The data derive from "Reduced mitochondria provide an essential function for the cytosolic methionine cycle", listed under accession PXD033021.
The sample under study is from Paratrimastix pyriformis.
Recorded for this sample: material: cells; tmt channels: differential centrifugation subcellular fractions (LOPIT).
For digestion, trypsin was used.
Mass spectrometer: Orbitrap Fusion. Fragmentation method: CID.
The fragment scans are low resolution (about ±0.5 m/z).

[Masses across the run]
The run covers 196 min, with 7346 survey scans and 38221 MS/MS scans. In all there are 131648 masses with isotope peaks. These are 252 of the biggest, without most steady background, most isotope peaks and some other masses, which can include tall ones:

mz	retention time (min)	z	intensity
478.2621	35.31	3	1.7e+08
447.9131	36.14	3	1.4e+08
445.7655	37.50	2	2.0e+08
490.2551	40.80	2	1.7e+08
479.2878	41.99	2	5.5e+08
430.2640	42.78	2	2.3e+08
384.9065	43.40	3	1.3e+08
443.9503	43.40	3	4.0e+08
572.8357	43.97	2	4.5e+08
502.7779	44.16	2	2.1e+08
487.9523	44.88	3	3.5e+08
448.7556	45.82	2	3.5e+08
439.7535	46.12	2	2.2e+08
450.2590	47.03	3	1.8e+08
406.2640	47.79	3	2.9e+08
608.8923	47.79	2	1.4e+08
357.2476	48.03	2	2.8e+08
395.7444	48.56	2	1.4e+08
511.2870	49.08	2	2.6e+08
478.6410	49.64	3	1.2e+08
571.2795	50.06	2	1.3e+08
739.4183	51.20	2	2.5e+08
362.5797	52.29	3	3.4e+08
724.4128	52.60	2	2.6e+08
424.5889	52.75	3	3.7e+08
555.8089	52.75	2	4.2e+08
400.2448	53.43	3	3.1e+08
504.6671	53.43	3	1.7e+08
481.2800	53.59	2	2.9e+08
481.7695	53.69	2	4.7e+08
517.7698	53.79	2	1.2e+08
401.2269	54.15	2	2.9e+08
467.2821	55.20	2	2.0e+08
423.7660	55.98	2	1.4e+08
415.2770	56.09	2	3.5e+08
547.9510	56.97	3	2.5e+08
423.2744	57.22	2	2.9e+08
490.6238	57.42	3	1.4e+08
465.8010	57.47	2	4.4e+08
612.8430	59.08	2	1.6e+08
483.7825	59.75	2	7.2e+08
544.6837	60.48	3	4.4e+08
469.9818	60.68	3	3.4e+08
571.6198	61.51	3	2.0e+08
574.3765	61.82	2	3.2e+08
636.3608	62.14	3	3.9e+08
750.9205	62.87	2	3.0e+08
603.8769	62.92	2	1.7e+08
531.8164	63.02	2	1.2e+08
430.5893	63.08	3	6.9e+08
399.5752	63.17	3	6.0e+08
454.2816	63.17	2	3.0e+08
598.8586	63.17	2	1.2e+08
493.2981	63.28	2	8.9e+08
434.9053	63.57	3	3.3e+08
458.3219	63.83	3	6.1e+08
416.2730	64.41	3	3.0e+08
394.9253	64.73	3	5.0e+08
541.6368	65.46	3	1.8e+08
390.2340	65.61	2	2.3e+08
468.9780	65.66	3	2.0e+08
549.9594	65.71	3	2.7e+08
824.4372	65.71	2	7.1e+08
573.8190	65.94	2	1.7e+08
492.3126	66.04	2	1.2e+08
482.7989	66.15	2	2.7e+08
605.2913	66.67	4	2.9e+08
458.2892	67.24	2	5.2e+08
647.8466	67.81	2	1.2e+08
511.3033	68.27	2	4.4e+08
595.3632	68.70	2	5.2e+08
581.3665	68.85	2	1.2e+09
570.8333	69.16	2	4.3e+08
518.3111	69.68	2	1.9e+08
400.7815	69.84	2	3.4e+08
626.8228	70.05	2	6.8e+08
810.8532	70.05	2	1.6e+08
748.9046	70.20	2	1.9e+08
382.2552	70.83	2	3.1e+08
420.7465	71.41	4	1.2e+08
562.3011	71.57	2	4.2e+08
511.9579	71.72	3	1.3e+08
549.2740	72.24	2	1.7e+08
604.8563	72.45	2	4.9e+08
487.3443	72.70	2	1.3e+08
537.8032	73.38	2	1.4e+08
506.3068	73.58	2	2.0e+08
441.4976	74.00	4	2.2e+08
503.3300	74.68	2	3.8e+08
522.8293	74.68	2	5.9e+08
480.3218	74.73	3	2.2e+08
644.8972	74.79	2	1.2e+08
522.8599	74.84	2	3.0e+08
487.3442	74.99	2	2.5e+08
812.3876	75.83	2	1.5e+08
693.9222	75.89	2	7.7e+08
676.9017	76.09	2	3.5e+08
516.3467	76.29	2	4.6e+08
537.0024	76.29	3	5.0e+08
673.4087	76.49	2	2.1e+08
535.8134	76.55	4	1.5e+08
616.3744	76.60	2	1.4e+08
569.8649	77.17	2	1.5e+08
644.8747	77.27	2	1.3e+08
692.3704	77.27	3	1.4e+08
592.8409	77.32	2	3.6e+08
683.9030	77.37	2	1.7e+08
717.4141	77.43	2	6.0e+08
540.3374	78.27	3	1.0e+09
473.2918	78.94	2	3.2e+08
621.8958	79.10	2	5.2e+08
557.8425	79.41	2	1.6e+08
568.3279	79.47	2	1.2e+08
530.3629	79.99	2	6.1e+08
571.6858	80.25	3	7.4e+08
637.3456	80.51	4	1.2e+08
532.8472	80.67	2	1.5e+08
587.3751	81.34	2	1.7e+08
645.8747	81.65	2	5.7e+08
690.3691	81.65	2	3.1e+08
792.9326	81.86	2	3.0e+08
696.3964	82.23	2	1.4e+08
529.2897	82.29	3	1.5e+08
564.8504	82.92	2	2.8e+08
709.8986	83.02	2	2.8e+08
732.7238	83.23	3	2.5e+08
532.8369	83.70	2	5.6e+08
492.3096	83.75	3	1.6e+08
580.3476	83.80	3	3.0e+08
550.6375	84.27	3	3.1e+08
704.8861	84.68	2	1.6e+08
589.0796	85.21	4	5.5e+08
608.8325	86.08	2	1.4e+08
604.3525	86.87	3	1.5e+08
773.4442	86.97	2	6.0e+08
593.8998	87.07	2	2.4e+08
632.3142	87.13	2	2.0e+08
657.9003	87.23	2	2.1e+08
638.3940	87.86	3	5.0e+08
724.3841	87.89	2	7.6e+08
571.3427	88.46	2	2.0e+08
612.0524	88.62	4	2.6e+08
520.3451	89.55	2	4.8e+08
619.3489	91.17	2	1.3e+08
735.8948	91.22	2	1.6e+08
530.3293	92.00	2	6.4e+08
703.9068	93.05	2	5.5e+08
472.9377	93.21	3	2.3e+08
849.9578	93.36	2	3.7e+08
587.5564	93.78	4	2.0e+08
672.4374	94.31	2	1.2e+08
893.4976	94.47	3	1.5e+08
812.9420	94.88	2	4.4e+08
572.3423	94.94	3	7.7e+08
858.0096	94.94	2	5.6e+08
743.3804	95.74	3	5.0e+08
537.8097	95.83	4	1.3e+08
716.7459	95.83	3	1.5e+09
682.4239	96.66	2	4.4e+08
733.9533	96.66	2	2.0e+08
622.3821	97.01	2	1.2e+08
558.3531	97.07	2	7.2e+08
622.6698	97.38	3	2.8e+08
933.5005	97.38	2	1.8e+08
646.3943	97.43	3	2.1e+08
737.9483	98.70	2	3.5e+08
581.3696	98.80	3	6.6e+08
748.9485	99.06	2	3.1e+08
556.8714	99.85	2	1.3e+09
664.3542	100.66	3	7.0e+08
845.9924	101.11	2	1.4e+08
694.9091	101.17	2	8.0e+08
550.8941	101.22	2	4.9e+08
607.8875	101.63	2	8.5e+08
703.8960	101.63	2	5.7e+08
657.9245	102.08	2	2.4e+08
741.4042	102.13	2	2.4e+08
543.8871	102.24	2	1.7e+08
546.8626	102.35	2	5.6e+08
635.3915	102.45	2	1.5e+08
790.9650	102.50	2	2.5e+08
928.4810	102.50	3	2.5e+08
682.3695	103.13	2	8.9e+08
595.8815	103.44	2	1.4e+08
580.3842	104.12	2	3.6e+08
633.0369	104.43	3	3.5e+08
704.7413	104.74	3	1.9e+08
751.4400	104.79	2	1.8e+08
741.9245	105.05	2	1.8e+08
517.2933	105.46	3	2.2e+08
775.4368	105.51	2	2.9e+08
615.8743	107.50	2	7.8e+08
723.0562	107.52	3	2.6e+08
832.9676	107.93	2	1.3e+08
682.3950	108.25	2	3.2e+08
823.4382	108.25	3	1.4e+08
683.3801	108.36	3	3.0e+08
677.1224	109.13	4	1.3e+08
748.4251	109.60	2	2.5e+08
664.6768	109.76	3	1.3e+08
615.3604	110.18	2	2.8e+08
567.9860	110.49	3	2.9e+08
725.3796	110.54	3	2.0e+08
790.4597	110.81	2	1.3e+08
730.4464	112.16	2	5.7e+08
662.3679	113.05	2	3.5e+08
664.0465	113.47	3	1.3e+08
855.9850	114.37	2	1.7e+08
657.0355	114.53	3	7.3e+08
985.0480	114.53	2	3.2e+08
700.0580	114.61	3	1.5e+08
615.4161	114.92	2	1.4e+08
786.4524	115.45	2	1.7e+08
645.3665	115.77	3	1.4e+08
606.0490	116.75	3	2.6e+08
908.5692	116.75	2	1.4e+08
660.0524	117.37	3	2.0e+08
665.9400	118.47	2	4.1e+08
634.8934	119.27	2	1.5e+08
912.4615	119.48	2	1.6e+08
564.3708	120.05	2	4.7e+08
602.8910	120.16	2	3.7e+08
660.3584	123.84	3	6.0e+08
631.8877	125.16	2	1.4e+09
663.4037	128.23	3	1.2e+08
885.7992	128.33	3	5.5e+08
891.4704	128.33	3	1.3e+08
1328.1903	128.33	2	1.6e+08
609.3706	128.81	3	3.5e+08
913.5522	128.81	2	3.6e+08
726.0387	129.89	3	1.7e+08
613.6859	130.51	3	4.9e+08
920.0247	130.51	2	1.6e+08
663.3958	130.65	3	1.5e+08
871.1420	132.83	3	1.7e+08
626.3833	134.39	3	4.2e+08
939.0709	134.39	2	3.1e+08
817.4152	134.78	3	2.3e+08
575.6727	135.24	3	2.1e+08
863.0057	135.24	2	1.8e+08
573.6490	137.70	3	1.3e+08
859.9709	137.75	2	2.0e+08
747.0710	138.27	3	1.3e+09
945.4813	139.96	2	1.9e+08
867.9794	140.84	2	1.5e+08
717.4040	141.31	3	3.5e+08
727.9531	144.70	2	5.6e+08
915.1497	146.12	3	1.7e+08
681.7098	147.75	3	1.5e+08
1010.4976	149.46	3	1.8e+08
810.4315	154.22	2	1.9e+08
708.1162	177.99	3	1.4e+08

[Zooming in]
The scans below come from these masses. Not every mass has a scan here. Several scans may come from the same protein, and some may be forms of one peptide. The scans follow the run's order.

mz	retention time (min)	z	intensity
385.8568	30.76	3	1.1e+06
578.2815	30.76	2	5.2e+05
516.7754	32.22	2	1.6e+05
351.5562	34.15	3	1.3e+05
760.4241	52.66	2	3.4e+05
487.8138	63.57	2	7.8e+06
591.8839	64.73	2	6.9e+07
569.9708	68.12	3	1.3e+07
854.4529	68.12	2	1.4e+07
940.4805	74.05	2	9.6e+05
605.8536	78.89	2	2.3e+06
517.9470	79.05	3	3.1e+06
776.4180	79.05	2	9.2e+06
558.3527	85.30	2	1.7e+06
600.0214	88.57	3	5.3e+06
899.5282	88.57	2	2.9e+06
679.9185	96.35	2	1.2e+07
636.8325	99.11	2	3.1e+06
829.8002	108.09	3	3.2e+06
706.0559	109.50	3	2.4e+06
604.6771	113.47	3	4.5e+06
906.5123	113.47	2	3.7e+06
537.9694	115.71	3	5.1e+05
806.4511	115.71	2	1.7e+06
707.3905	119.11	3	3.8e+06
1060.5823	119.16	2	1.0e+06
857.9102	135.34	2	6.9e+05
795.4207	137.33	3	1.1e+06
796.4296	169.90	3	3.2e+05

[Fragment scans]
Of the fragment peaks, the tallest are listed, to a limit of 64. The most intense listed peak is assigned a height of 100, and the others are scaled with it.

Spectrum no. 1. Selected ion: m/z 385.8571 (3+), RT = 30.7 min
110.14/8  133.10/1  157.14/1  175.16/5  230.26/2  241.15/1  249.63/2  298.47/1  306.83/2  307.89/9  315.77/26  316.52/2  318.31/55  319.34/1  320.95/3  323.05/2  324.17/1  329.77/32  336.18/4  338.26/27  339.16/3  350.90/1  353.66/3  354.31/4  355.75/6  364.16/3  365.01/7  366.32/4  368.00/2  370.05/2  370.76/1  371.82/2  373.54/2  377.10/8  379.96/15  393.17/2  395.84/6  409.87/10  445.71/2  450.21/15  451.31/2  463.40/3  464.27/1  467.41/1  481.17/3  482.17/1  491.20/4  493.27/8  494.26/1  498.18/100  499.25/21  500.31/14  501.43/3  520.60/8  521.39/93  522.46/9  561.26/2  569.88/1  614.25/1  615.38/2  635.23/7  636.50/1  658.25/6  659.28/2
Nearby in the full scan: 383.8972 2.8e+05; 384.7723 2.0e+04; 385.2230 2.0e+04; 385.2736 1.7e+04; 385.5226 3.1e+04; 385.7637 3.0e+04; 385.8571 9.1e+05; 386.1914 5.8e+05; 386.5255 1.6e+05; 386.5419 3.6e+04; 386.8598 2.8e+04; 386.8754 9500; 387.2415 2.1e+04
Interpretation: (tmt)-YGAHC(cam)YR (99%)
Identified fragments:
Imm-H: 110.14
y1: 175.16
y4 2+: 318.31
b4 2+: 329.77
y2: 338.26
y5 2+: 353.66
parent-H2O 3+: 379.96
b5 2+: 409.87
b2: 450.21
b2 iso1: 451.31
y3-NH3: 481.17
b6 2+: 491.20
a3: 493.27
y3: 498.18
y3 iso1: 499.25
b3: 521.39
b3 iso1: 522.46
y4: 635.23
b4: 658.25
b4 iso1: 659.28

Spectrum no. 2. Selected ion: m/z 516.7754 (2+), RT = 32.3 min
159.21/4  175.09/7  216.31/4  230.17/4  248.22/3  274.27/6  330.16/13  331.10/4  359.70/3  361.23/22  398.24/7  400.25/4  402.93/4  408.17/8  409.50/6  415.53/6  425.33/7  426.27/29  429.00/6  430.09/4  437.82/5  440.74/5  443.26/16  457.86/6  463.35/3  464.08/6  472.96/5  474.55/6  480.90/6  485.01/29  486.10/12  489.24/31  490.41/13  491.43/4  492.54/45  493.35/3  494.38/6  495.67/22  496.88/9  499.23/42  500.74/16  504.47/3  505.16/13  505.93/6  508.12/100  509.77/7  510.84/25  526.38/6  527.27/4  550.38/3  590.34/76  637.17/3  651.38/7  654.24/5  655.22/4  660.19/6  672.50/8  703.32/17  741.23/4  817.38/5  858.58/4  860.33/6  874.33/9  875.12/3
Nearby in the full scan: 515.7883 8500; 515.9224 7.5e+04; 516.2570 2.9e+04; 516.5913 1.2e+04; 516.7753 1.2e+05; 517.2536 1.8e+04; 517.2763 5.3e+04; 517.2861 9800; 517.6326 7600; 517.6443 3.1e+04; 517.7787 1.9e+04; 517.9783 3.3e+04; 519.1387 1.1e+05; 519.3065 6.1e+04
Interpretation: TGGNLTQSVR (99%)
Identified fragments:
b2: 159.21
y1: 175.09
y2: 274.27
b4: 330.16
y3: 361.23
b5-NH3: 426.27
b5: 443.26
y4: 489.24
y4 iso1: 490.41
parent-H2O 2+: 508.12
y5: 590.34
b7-H2O: 654.24
y6: 703.32
y7: 817.38
b9: 858.58

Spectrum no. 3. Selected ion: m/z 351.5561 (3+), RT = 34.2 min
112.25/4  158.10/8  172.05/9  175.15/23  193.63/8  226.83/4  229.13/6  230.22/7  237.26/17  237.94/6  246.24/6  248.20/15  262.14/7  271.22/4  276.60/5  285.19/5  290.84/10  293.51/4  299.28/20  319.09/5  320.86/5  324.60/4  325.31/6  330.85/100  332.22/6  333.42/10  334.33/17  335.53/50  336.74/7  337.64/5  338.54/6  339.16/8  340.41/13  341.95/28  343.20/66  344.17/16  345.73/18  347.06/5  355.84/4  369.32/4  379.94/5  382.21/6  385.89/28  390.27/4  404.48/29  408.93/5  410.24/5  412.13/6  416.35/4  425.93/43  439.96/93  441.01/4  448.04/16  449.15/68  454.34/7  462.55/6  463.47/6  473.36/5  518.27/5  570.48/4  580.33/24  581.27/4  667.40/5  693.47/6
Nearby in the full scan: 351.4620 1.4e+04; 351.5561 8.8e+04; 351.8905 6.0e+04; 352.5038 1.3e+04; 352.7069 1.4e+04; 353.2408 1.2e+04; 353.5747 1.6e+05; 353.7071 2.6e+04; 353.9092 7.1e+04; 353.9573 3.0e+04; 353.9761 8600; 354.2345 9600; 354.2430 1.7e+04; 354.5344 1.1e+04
Interpretation: (tmt)-RPLAPNR (90%)
Identified fragments:
b1 2+ or y3 2+: 193.63
b4 2+ or y6 2+: 334.33
y3 or b1: 385.89
b6 2+: 439.96

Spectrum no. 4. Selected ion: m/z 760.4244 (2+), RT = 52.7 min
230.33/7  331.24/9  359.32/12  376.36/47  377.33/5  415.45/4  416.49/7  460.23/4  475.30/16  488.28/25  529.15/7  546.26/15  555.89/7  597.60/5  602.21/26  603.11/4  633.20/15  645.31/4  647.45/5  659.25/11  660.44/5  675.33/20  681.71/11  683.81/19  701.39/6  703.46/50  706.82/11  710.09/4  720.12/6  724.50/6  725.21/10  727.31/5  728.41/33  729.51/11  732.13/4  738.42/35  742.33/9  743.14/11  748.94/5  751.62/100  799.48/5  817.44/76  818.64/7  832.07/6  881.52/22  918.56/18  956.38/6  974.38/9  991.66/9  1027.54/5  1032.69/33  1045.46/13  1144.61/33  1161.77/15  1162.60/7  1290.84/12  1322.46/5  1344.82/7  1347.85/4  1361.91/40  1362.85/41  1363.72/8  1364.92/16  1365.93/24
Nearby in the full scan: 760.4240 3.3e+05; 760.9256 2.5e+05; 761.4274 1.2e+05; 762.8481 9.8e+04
Interpretation: (tmt)-EENTPSSAVK(tmt) (99%)
Identified fragments:
a1: 331.24
b1: 359.32
y1: 376.36
y1 iso1: 377.33
a2: 460.23
y2: 475.30
b2: 488.28
y3: 546.26
b3: 602.21
b3 iso1: 603.11
y4: 633.20
a4: 675.33
b4: 703.46
parent-H2O 2+: 751.62
y6-H2O: 799.48
y6: 817.44
y6 iso1: 818.64
y7: 918.56
b7-H2O: 956.38
b7: 974.38
b8-H2O: 1027.54
y8: 1032.69
b8: 1045.46
b9: 1144.61
y9: 1161.77
y9 iso1: 1162.60

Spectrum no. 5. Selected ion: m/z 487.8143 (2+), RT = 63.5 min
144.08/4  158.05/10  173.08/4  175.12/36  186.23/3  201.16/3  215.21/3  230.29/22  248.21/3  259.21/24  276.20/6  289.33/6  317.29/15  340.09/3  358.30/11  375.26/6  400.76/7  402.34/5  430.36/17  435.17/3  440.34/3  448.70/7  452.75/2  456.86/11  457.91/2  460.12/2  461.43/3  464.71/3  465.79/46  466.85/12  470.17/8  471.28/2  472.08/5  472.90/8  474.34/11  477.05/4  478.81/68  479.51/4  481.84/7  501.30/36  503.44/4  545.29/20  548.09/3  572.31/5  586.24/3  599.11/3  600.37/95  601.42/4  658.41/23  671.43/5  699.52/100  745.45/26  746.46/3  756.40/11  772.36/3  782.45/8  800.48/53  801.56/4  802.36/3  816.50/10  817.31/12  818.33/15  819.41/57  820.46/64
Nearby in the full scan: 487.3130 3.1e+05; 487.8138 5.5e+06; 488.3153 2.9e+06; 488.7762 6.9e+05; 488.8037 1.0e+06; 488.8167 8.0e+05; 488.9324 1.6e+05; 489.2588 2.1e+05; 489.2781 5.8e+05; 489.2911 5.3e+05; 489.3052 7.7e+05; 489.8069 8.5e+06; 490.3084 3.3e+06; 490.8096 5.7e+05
Interpretation: (tmt)-SLAVVTR (95%)
Identified fragments:
y1-NH3: 158.05
y1: 175.12
y2-NH3: 259.21
y2: 276.20
b1: 317.29
y3-NH3: 358.30
y3: 375.26
a2: 402.34
b2: 430.36
y4: 474.34
parent-H2O 2+: 478.81
b3: 501.30
y5: 545.29
b4: 600.37
b4 iso1: 601.42
y6: 658.41
a5: 671.43
b5: 699.52
b6-H2O: 782.45
b6: 800.48
b6 iso1: 801.56

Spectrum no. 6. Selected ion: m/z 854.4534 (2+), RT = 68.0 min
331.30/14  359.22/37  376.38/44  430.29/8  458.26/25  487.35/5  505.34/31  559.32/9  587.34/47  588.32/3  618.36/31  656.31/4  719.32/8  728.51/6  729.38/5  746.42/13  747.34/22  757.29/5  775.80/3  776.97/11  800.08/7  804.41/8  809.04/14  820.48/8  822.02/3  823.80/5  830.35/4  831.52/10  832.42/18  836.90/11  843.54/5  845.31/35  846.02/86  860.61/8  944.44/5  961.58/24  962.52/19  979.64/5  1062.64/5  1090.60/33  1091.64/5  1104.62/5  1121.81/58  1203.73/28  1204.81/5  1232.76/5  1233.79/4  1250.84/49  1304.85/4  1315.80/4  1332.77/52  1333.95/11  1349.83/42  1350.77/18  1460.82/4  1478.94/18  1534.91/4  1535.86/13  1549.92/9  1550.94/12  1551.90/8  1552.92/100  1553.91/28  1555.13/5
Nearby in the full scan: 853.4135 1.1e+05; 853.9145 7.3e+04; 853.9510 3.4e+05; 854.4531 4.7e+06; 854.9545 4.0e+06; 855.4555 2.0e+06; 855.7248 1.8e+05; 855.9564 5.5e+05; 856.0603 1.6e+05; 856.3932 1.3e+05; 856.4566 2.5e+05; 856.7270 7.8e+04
Interpretation: (tmt)-EVEC(cam)TNQLEK(tmt) (99%)
Identified fragments:
a1: 331.30
b1: 359.22
y1: 376.38
a2: 430.29
b2: 458.26
y2-H2O: 487.35
y2: 505.34
a3: 559.32
b3: 587.34
b3 iso1: 588.32
y3: 618.36
a4: 719.32
y4-H2O: 728.51
y4: 746.42
b4: 747.34
a5: 820.48
b5-H2O: 830.35
y5-NH3: 843.54
parent-H2O 2+: 845.31
y5: 860.61
b6-H2O: 944.44
y6: 961.58
a7: 1062.64
b7: 1090.60
b7 iso1: 1091.64
y7-NH3: 1104.62
y7: 1121.81
b8: 1203.73
b8 iso1: 1204.81
y8-H2O: 1232.76
y8: 1250.84
a9: 1304.85
b9-NH3: 1315.80
b9: 1332.77
b9 iso1: 1333.95
y9: 1349.83
y9 iso1: 1350.77

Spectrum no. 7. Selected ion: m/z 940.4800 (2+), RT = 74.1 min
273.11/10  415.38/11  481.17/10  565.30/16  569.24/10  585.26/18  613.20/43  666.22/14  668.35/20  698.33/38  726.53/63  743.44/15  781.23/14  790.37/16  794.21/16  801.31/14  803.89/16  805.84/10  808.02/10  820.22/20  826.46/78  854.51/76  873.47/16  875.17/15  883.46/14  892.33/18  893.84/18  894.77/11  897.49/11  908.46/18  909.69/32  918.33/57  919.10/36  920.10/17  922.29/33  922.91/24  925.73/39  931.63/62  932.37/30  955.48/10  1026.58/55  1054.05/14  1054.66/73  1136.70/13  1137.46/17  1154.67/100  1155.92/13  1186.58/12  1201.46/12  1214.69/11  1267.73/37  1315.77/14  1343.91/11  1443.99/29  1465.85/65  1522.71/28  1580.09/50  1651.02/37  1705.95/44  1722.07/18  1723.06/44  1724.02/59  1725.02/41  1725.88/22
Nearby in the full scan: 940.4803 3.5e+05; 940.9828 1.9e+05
Interpretation: (tmt)-AGGPTIQAEC(cam)TQYVR (99%)
Identified fragments:
b3: 415.38
y4: 565.30
b6: 726.53
y6: 826.46
b7: 854.51
b8: 925.73
parent-H2O 2+: 931.63
y7: 955.48
y8: 1026.58
b9: 1054.66
y9-H2O: 1136.70
y9: 1154.67
b10: 1214.69
y10: 1267.73
b11: 1315.77
y12: 1465.85
y13: 1522.71
b14: 1705.95

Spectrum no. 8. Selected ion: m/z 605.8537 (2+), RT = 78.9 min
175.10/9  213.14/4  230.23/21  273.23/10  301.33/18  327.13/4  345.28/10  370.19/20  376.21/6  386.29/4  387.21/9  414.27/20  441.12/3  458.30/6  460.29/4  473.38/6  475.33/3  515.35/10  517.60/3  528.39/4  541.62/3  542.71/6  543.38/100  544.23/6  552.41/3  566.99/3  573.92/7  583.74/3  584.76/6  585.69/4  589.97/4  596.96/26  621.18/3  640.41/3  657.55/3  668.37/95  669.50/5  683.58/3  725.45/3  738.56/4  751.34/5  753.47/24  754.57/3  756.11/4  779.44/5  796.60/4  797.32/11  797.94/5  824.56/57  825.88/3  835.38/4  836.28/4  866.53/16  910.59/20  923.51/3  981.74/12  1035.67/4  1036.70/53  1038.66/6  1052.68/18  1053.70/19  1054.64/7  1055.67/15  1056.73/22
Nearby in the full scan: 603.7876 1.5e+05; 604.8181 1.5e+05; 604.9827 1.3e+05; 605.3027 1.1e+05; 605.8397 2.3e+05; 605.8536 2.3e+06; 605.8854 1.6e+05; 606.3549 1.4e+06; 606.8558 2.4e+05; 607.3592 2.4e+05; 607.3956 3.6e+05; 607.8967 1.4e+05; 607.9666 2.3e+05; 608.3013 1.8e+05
Interpretation: (tmt)-ALEPLAPDR (99%)
Identified fragments:
y1: 175.10
a1: 273.23
b1: 301.33
y3-NH3: 370.19
a2: 386.29
y3: 387.21
b2: 414.27
y4-NH3: 441.12
y4: 458.30
a3: 515.35
b3: 543.38
b3 iso1: 544.23
parent-H2O 2+: 596.96
b4: 640.41
y6: 668.37
y6 iso1: 669.50
a5: 725.45
b5: 753.47
b5 iso1: 754.57
y7-H2O: 779.44
y7: 797.32
b6: 824.56
y8: 910.59
b8: 1036.70

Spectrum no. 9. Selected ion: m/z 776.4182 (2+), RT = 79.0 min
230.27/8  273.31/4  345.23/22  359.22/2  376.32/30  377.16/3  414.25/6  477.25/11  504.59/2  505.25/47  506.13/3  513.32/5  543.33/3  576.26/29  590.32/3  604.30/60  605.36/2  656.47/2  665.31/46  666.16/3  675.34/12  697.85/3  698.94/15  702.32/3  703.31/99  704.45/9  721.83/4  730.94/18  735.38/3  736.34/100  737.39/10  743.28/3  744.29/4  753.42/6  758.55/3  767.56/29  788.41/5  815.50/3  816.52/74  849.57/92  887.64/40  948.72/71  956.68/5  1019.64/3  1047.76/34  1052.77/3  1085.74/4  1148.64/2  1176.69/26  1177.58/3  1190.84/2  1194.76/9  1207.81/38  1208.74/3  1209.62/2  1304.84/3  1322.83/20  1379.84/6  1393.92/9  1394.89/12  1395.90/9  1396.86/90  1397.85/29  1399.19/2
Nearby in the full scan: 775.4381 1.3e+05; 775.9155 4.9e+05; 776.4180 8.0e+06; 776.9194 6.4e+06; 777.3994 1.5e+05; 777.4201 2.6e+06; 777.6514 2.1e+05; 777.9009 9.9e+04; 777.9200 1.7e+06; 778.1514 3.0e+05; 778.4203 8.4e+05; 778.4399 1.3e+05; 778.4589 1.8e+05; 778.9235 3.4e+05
Interpretation: (tmt)-DC(cam)VVIAC(cam)EK(tmt) (99%)
Identified fragments:
b1: 345.23
y1-NH3: 359.22
y1: 376.32
y1 iso1: 377.16
a2: 477.25
b2 or y2: 505.25
a3: 576.26
b3: 604.30
b3 iso1: 605.36
y3: 665.31
y3 iso1: 666.16
a4: 675.34
b4: 703.31
b4 iso1: 704.45
y4: 736.34
y4 iso1: 737.39
parent-H2O 2+: 767.56
b5: 816.52
y5: 849.57
b6: 887.64
y6: 948.72
a7: 1019.64
y7: 1047.76
a8: 1148.64
b8: 1176.69
b8 iso1: 1177.58
y8: 1207.81
y8 iso1: 1208.74

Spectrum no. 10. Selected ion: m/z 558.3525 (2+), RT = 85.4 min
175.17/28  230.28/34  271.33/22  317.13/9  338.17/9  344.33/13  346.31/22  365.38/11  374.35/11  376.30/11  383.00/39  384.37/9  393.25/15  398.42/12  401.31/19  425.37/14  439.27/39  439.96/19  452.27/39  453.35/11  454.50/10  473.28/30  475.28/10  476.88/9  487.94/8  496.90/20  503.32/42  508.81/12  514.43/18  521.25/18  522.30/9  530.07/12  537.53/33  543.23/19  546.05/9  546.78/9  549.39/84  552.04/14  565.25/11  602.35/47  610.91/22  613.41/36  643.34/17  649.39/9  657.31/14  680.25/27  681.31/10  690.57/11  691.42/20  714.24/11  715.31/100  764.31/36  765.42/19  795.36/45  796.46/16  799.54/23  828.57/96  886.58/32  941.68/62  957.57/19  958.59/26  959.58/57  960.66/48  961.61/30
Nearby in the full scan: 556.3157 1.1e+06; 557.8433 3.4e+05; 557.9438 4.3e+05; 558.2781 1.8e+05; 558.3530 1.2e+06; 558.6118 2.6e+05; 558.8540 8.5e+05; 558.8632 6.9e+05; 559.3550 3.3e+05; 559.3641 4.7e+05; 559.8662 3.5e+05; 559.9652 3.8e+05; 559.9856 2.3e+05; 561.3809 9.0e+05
Interpretation: (tmt)-SGEVLILR (95%)
Identified fragments:
y1: 175.17
b1: 317.13
a2: 346.31
b2: 374.35
y3: 401.31
a3: 475.28
b3: 503.32
y4: 514.43
parent-H2O 2+: 549.39
b4: 602.35
y5: 613.41
b5: 715.31
y7: 799.54
b6: 828.57
b7: 941.68

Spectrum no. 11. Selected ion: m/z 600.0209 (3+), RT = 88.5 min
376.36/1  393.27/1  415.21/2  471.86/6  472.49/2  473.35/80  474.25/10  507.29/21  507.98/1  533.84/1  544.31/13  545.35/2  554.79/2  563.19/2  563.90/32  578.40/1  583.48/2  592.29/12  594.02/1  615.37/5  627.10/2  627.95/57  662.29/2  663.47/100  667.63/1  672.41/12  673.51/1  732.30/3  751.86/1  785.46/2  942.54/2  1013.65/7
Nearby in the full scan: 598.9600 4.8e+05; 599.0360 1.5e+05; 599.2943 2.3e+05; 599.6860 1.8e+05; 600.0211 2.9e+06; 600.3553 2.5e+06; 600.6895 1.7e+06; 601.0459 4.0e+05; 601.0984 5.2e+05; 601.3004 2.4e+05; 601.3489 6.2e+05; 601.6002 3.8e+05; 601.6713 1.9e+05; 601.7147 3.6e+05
Interpretation: (tmt)-TTGDQPLAIGAAPK(tmt) (99%)
Identified fragments:
b7 2+: 471.86
y2: 473.35
y2 iso1: 474.25
b8 2+: 507.29
y3: 544.31
y3 iso1: 545.35
b9-H2O 2+: 554.79
b9 2+: 563.90
b10-H2O 2+: 583.48
b10 2+: 592.29
y4: 615.37
b11 2+: 627.95
b12 2+: 663.47
y5: 672.41
y5 iso1: 673.51
b5: 732.30
b8: 1013.65

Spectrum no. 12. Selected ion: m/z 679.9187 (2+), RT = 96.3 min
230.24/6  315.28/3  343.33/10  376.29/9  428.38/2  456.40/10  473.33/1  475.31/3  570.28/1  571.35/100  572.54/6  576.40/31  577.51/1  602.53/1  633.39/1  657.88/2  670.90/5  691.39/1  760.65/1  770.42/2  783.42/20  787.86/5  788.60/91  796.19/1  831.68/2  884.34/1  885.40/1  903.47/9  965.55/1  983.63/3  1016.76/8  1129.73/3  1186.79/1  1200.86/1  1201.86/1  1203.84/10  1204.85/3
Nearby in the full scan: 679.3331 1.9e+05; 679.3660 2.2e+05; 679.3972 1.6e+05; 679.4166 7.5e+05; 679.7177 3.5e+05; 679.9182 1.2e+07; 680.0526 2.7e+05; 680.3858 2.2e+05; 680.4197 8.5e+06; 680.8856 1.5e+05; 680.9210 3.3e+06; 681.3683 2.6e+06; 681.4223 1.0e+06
Interpretation: (tmt)-LIDPDTVK(tmt) (99%)
Identified fragments:
a1: 315.28
b1: 343.33
y1: 376.29
a2: 428.38
b2: 456.40
y2: 475.31
b3: 571.35
b3 iso1: 572.54
y3: 576.40
y3 iso1: 577.51
parent-H2O 2+: 670.90
y5-H2O: 770.42
b5: 783.42
y5: 788.60
y6: 903.47
b7-H2O: 965.55
b7: 983.63
y7: 1016.76

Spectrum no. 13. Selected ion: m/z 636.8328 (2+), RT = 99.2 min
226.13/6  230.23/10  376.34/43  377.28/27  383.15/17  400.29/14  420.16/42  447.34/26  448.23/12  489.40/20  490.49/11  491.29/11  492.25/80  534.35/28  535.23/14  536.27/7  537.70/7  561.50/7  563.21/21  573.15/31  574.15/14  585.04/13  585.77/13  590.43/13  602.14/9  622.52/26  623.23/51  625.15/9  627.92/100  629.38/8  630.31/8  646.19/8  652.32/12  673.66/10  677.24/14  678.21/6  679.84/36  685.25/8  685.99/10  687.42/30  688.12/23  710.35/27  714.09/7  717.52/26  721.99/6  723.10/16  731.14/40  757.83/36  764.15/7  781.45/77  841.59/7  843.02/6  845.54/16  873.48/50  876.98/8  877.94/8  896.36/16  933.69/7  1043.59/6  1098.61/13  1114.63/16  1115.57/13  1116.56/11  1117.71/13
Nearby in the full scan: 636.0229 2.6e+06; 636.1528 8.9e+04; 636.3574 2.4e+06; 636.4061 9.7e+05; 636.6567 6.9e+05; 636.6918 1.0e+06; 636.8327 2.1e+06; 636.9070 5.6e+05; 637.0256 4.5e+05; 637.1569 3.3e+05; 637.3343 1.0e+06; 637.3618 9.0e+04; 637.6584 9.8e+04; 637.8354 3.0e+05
Interpretation: (tmt)-FDAFYPQR (98%)
Identified fragments:
y3-NH3: 383.15
y3: 400.29
b2: 492.25
b3 or y4: 563.21
parent-H2O 2+: 627.92
y5 or b4: 710.35
y6: 781.45
b5: 873.48
y7: 896.36
b7: 1098.61

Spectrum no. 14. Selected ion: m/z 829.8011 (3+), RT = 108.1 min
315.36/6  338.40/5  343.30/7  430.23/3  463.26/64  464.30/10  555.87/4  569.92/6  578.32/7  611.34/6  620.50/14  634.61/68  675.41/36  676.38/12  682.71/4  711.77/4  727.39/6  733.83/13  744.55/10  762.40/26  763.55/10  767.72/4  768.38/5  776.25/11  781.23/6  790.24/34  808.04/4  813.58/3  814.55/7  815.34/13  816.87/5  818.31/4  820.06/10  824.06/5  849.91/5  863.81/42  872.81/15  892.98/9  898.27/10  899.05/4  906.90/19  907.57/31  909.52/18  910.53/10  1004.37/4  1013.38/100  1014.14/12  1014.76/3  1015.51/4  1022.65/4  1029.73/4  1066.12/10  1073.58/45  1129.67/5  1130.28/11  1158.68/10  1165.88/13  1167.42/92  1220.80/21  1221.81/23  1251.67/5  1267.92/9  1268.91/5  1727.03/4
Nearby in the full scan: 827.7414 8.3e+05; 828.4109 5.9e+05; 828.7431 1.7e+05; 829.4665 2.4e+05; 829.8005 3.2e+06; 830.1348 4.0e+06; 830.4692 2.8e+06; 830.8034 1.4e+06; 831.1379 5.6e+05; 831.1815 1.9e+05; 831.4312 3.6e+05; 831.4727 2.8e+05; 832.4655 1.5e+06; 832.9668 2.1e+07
Interpretation: (tmt)-ISTGRPPSLEPTLFSPDSK(tmt) (99%)
Identified fragments:
a1: 315.36
y4 2+: 338.40
b1: 343.30
b2: 430.23
y2: 463.26
y2 iso1: 464.30
b9 2+: 569.92
y3: 578.32
y9 2+: 611.34
b10 2+: 634.61
y4: 675.41
y4 iso1: 676.38
b5-NH3: 727.39
b12 2+: 733.83
b5: 744.55
y5: 762.40
y5 iso1: 763.55
b13 2+: 790.24
a6: 813.58
y13-H2O 2+ or y13-NH3 2+: 815.34
b14 2+: 863.81
y14 2+: 872.81
b15-H2O 2+: 898.27
b15 2+: 906.90
y6: 909.52
y6 iso1: 910.53
b17 2+: 1013.38
y7: 1022.65
y17 2+: 1029.73
y9: 1220.80
b10: 1267.92
b10 iso1: 1268.91

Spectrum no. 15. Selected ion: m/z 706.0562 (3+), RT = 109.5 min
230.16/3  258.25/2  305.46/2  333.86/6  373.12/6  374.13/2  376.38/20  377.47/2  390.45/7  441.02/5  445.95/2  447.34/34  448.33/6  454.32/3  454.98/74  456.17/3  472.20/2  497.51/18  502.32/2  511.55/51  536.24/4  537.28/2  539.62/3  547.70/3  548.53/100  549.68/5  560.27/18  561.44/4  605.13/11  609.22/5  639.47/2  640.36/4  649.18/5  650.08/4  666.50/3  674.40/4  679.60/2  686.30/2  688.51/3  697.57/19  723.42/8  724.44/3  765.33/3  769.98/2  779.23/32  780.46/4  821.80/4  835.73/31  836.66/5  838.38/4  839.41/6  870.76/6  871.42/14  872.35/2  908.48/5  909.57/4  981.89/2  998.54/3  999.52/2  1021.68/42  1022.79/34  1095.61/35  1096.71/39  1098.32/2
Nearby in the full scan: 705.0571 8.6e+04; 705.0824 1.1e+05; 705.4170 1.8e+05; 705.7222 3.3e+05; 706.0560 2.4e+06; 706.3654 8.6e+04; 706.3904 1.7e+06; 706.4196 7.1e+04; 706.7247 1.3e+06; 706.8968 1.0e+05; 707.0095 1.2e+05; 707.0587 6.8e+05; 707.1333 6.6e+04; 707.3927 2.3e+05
Interpretation: (tmt)-LEHGIEIPC(cam)DYLAK(tmt) (99%)
Identified fragments:
y1: 376.38
y1 iso1: 377.47
y2: 447.34
y2 iso1: 448.33
b2-H2O: 454.32
b6 2+: 454.98
b2: 472.20
b7 2+: 511.55
y7 2+: 548.53
y3 or b8 2+: 560.27
y8 2+: 605.13
b3: 609.22
b4: 666.50
b10 2+: 697.57
y4: 723.42
y4 iso1: 724.44
b11 2+ or b5: 779.23
b12 2+: 835.73
y5: 838.38
b13 2+: 871.42
b6: 908.48
y6: 998.54
b7: 1021.68
b7 iso1: 1022.79
y7: 1095.61

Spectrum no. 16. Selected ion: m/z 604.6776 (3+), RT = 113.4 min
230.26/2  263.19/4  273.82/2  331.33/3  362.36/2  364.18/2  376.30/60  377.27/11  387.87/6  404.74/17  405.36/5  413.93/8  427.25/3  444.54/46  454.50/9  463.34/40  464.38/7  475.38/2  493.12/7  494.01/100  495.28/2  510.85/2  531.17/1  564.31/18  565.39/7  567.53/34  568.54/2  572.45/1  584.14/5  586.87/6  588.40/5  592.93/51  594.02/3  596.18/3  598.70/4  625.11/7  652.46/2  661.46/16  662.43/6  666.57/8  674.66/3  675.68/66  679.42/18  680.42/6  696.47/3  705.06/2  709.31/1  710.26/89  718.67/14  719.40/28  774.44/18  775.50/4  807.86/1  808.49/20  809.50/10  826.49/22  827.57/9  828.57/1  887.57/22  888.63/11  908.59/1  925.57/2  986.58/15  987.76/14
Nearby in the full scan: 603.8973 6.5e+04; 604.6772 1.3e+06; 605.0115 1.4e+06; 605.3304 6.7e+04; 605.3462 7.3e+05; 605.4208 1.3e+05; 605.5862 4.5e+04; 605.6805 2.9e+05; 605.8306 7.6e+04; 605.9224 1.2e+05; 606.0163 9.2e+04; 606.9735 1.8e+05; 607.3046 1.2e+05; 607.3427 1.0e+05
Interpretation: (tmt)-SVSGDVLVFDTSK(tmt) (99%)
Identified fragments:
y1: 376.30
y1 iso1: 377.27
b6 2+: 387.87
y5 2+: 413.93
b7 2+: 444.54
y6-H2O 2+: 454.50
y2: 463.34
y2 iso1: 464.38
a3: 475.38
b8 2+: 494.01
y3: 564.31
y3 iso1: 565.39
b9 2+: 567.53
parent-H2O 3+: 598.70
b10 2+: 625.11
y4-H2O: 661.46
b11-H2O 2+: 666.57
b11 2+: 675.68
y4: 679.42
y4 iso1: 680.42
b6: 774.44
b6 iso1: 775.50
y5-H2O: 808.49
y5: 826.49
y5 iso1: 827.57
b7: 887.57
b7 iso1: 888.63
y6: 925.57
b8: 986.58

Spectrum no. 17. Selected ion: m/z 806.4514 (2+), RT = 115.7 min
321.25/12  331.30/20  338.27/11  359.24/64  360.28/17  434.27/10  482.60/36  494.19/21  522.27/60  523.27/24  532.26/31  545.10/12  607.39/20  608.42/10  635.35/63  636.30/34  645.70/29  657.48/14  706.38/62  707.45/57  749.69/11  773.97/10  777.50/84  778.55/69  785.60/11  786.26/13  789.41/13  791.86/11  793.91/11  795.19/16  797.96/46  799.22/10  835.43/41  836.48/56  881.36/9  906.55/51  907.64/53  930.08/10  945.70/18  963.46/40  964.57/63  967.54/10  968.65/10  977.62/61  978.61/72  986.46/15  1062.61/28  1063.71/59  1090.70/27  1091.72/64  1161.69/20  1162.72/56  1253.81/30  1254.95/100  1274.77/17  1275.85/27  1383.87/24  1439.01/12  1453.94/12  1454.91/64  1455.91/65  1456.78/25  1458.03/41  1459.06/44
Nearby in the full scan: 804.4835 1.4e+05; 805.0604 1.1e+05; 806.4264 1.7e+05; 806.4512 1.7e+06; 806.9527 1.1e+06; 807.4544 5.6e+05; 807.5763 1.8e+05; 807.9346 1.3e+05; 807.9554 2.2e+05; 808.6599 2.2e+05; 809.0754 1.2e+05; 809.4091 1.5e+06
Interpretation: (tmt)-EYLAEAGVVLYR (99%)
Identified fragments:
y2-NH3: 321.25
a1: 331.30
y2: 338.27
b1: 359.24
b1 iso1: 360.28
y3-NH3: 434.27
a2: 494.19
b2: 522.27
b2 iso1: 523.27
y4-H2O: 532.26
a3: 607.39
b3: 635.35
b3 iso1: 636.30
y6 or b4: 706.38
y7: 777.50
b5: 835.43
y8: 906.55
b7: 963.46
y9: 977.62
b8: 1062.61
y10: 1090.70
b9: 1161.69
y11: 1253.81
b10: 1274.77

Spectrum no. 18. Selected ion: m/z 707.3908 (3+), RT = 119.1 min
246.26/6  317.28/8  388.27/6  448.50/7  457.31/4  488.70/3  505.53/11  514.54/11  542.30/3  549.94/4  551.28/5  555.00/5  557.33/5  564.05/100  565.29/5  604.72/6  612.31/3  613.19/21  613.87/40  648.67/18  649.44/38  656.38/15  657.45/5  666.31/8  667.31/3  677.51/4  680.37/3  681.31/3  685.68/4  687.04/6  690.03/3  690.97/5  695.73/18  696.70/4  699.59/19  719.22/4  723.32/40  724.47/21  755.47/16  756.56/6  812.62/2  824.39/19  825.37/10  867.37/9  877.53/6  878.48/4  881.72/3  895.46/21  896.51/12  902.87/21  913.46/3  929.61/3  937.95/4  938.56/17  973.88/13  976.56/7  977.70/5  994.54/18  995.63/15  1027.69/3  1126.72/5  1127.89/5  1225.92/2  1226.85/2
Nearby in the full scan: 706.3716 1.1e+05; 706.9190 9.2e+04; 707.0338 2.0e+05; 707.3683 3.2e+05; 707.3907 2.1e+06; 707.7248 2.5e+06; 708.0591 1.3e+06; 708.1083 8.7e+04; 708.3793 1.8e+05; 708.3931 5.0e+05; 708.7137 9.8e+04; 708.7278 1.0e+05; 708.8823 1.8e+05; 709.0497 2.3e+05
Interpretation: (tmt)-DLVVVGTNVVATGDYAAAR (99%)
Identified fragments:
y2: 246.26
y3: 317.28
y4: 388.27
b8 2+: 514.54
y5: 551.28
b3: 557.33
b9 2+: 564.05
b10 2+: 613.87
b4: 656.38
b4 iso1: 657.45
y6: 666.31
y6 iso1: 667.31
b12 2+: 699.59
y7: 723.32
y7 iso1: 724.47
b5: 755.47
b5 iso1: 756.56
b6: 812.62
y8: 824.39
y8 iso1: 825.37
b15 2+: 867.37
y9: 895.46
y9 iso1: 896.51
b16 2+: 902.87
b7: 913.46
b18 2+: 973.88
y10: 994.54
b8: 1027.69
b9: 1126.72
b9 iso1: 1127.89

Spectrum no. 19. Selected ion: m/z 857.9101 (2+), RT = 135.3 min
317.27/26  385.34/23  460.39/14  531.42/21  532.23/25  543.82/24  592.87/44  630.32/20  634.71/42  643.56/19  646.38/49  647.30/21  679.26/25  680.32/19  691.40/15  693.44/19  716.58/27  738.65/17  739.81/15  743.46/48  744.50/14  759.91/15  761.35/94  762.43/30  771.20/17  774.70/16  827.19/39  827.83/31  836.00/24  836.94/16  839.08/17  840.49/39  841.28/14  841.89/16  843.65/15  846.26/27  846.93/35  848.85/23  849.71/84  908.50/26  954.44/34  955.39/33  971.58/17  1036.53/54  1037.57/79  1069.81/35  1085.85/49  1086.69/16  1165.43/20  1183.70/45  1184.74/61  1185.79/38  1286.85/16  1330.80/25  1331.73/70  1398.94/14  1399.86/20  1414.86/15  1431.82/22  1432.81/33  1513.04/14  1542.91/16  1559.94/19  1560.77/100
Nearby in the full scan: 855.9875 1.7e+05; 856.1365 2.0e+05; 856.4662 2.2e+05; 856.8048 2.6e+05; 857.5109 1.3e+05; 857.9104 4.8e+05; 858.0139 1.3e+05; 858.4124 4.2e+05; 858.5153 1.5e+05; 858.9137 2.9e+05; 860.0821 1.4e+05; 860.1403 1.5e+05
Interpretation: (tmt)-MVADDFQFFTQH (99%)
Identified fragments:
y3: 385.34
b2: 460.39
b3: 531.42
y4: 532.23
y9 2+: 592.87
b4: 646.38
b4 iso1: 647.30
y5: 679.26
b5-H2O: 743.46
b5-H2O iso1: 744.50
b5: 761.35
b5 iso1: 762.43
parent-H2O 2+: 848.85
b6: 908.50
y7: 954.44
b7: 1036.53
y8: 1069.81
b8: 1183.70
y9: 1184.74
y9 iso1: 1185.79
b9: 1330.80
b10: 1431.82
b11: 1559.94

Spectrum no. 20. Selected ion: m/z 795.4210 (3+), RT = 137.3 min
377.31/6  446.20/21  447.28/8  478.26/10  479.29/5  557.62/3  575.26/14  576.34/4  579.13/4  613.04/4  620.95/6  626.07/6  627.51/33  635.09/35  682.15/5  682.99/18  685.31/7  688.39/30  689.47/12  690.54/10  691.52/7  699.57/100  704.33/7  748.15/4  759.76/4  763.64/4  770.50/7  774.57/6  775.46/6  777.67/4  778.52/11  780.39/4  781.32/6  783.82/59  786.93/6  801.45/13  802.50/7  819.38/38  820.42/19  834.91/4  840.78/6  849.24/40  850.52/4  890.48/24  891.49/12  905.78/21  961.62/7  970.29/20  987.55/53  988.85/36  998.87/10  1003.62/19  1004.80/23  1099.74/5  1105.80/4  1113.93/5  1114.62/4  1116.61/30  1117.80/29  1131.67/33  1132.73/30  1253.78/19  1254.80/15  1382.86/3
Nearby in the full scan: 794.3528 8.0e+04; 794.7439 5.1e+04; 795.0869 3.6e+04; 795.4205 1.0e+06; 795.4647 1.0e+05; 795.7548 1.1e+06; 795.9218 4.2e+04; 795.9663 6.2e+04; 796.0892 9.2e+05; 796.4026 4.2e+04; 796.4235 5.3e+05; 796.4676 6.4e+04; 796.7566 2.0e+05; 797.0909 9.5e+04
Interpretation: (tmt)-FTPEDALQHEWILEGITR (99%)
Identified fragments:
b1: 377.31
y4: 446.20
y4 iso1: 447.28
b2: 478.26
y5 or b3: 575.26
y10 2+: 627.51
b9 2+: 635.09
y6: 688.39
y6 iso1: 689.47
b10 2+: 699.57
b4: 704.33
y12 2+: 748.15
y7: 801.45
y7 iso1: 802.50
b5: 819.38
b5 iso1: 820.42
b12 2+: 849.24
b6: 890.48
b6 iso1: 891.49
y15 2+ or b13 2+: 905.78
b14 2+: 970.29
y8: 987.55
b15 2+: 998.87
b7: 1003.62
y17 2+: 1004.80
b17 2+: 1105.80
b8-NH3: 1114.62
y9: 1116.61
b8: 1131.67
y10: 1253.78
y10 iso1: 1254.80

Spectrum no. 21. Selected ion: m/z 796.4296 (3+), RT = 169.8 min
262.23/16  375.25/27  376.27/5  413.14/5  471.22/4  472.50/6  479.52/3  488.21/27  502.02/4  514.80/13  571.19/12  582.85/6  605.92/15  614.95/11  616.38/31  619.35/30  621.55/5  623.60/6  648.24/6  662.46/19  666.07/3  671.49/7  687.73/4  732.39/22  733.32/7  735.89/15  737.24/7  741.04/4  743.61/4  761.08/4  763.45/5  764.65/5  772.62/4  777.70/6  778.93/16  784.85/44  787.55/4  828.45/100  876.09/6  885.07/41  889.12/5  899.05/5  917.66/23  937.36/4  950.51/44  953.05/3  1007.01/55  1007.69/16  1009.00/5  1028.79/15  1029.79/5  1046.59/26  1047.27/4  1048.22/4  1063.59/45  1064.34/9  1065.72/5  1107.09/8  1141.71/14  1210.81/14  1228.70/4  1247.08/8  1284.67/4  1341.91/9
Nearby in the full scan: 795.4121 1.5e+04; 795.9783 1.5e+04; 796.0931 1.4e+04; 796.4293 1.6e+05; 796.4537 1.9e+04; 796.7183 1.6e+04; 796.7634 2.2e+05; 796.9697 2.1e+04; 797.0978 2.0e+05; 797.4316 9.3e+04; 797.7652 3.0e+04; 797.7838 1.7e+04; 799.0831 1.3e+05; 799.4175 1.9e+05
Interpretation: (tmt)-SEGLPADELSIENAIMILSR (99%)
Identified fragments:
y2: 262.23
y3: 375.25
y3 iso1: 376.27
y4: 488.21
b8 2+ or y9-H2O 2+: 514.80
b10-H2O 2+: 605.92
b10 2+ or y11-H2O 2+: 614.95
b4: 616.38
y5: 619.35
b11-H2O 2+: 662.46
y6: 732.39
y6 iso1: 733.32
b12 2+ or y13-H2O 2+: 735.89
b14 2+: 828.45
b15-H2O 2+: 876.09
b15 2+: 885.07
y8: 917.66
b16 2+: 950.51
b17 2+: 1007.01
b8 or y9-H2O: 1028.79
y9: 1046.59
b18 2+: 1063.59
b19 2+: 1107.09
b9: 1141.71
b10: 1228.70
b11: 1341.91

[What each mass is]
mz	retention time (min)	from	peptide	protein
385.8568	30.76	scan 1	(tmt)-YGAHC(cam)YR	UBA domain-containing protein (A0ABQ8U995)
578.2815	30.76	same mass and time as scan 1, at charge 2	(tmt)-YGAHC(cam)YR	UBA domain-containing protein (A0ABQ8U995)
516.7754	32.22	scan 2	TGGNLTQSVR	UBA domain-containing protein (A0ABQ8U995)
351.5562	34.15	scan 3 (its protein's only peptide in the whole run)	(tmt)-RPLAPNR	Calcium/calmodulin-dependent protein kinase kinase (A0ABQ8USS3) (rests on one peptide)
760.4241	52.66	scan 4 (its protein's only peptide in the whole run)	(tmt)-EENTPSSAVK(tmt)	Uncharacterized protein (A0ABQ8UP40) (rests on one peptide)
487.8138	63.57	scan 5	(tmt)-SLAVVTR	WD40 repeat protein (A0ABQ8UMF2)
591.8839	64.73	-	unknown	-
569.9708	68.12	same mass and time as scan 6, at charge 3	(tmt)-EVEC(cam)TNQLEK(tmt)	Proteasome subunit alpha type-6-B (A0ABQ8UIP3)
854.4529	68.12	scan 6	(tmt)-EVEC(cam)TNQLEK(tmt)	Proteasome subunit alpha type-6-B (A0ABQ8UIP3)
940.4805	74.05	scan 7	(tmt)-AGGPTIQAEC(cam)TQYVR	Appr-1-p processing protein (A0ABQ8UTD7)
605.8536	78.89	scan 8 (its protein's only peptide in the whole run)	(tmt)-ALEPLAPDR	Xenotropic and polytropic retrovirus receptor 1 (A0ABQ8UDK2) (rests on one peptide)
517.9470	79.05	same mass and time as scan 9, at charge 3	(tmt)-DC(cam)VVIAC(cam)EK(tmt)	Proteasome subunit alpha type-6-B (A0ABQ8UIP3)
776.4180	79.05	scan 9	(tmt)-DC(cam)VVIAC(cam)EK(tmt)	Proteasome subunit alpha type-6-B (A0ABQ8UIP3)
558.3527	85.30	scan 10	(tmt)-SGEVLILR	Appr-1-p processing protein (A0ABQ8UTD7)
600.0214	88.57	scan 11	(tmt)-TTGDQPLAIGAAPK(tmt)	WD40 repeat protein (A0ABQ8UMF2)
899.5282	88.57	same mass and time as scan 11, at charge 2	(tmt)-TTGDQPLAIGAAPK(tmt)	WD40 repeat protein (A0ABQ8UMF2)
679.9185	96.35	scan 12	(tmt)-LIDPDTVK(tmt)	Proteasome subunit alpha type-6-B (A0ABQ8UIP3)
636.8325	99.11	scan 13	(tmt)-FDAFYPQR	Uncharacterized protein (A0ABQ8UU40)
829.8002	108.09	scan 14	(tmt)-ISTGRPPSLEPTLFSPDSK(tmt)	WD40 repeat protein (A0ABQ8UMF2)
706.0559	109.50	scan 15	(tmt)-LEHGIEIPC(cam)DYLAK(tmt)	Proteasome subunit alpha type-6-B (A0ABQ8UIP3)
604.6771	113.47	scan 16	(tmt)-SVSGDVLVFDTSK(tmt)	Histone-binding protein RBBP4 (A0ABQ8UKR5)
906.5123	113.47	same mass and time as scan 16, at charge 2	(tmt)-SVSGDVLVFDTSK(tmt)	Histone-binding protein RBBP4 (A0ABQ8UKR5)
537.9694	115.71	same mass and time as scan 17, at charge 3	(tmt)-EYLAEAGVVLYR	Uncharacterized protein (A0ABQ8UU40)
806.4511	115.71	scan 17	(tmt)-EYLAEAGVVLYR	Uncharacterized protein (A0ABQ8UU40)
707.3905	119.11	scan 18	(tmt)-DLVVVGTNVVATGDYAAAR	WD40 repeat protein (A0ABQ8UMF2)
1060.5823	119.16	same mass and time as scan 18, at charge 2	(tmt)-DLVVVGTNVVATGDYAAAR	WD40 repeat protein (A0ABQ8UMF2)
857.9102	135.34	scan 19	(tmt)-MVADDFQFFTQH	Proteasome subunit alpha type-6-B (A0ABQ8UIP3)
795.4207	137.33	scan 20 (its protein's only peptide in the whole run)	(tmt)-FTPEDALQHEWILEGITR	dual-specificity kinase (A0ABQ8UVN9) (rests on one peptide)
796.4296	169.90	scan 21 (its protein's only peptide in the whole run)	(tmt)-SEGLPADELSIENAIMILSR	Cytoplasmic dynein 2 heavy chain 1 (A0ABQ8UF30) (rests on one peptide)

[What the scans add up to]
- Scans 1 and 2: 2 peptides of UBA domain-containing protein (PAPYR_9786, A0ABQ8U995). These scans cover residues 15-24 and 175-181 of its 285 residues.
- Scans 5, 11, 14 and 18: 4 peptides of WD40 repeat protein (PAPYR_3362, A0ABQ8UMF2). These scans cover residues 7-25, 160-166, 252-265 and 397-415 of its 486 residues.
- Scans 6, 9, 12, 15 and 19: 5 peptides of Proteasome subunit alpha type-6-B (PAPYR_4888, A0ABQ8UIP3). These scans cover residues 1717-1725, 1731-1738, 1774-1799 and 1843-1852 of its 1914 residues.
- Scans 7 and 10: 2 peptides of Appr-1-p processing protein (PAPYR_2393, A0ABQ8UTD7). These scans cover residues 295-309 and 346-353 of its 792 residues.
- Scans 13 and 17: 2 peptides of Uncharacterized protein (PAPYR_1220, A0ABQ8UU40). These scans cover residues 23-30 and 44-55 of its 385 residues.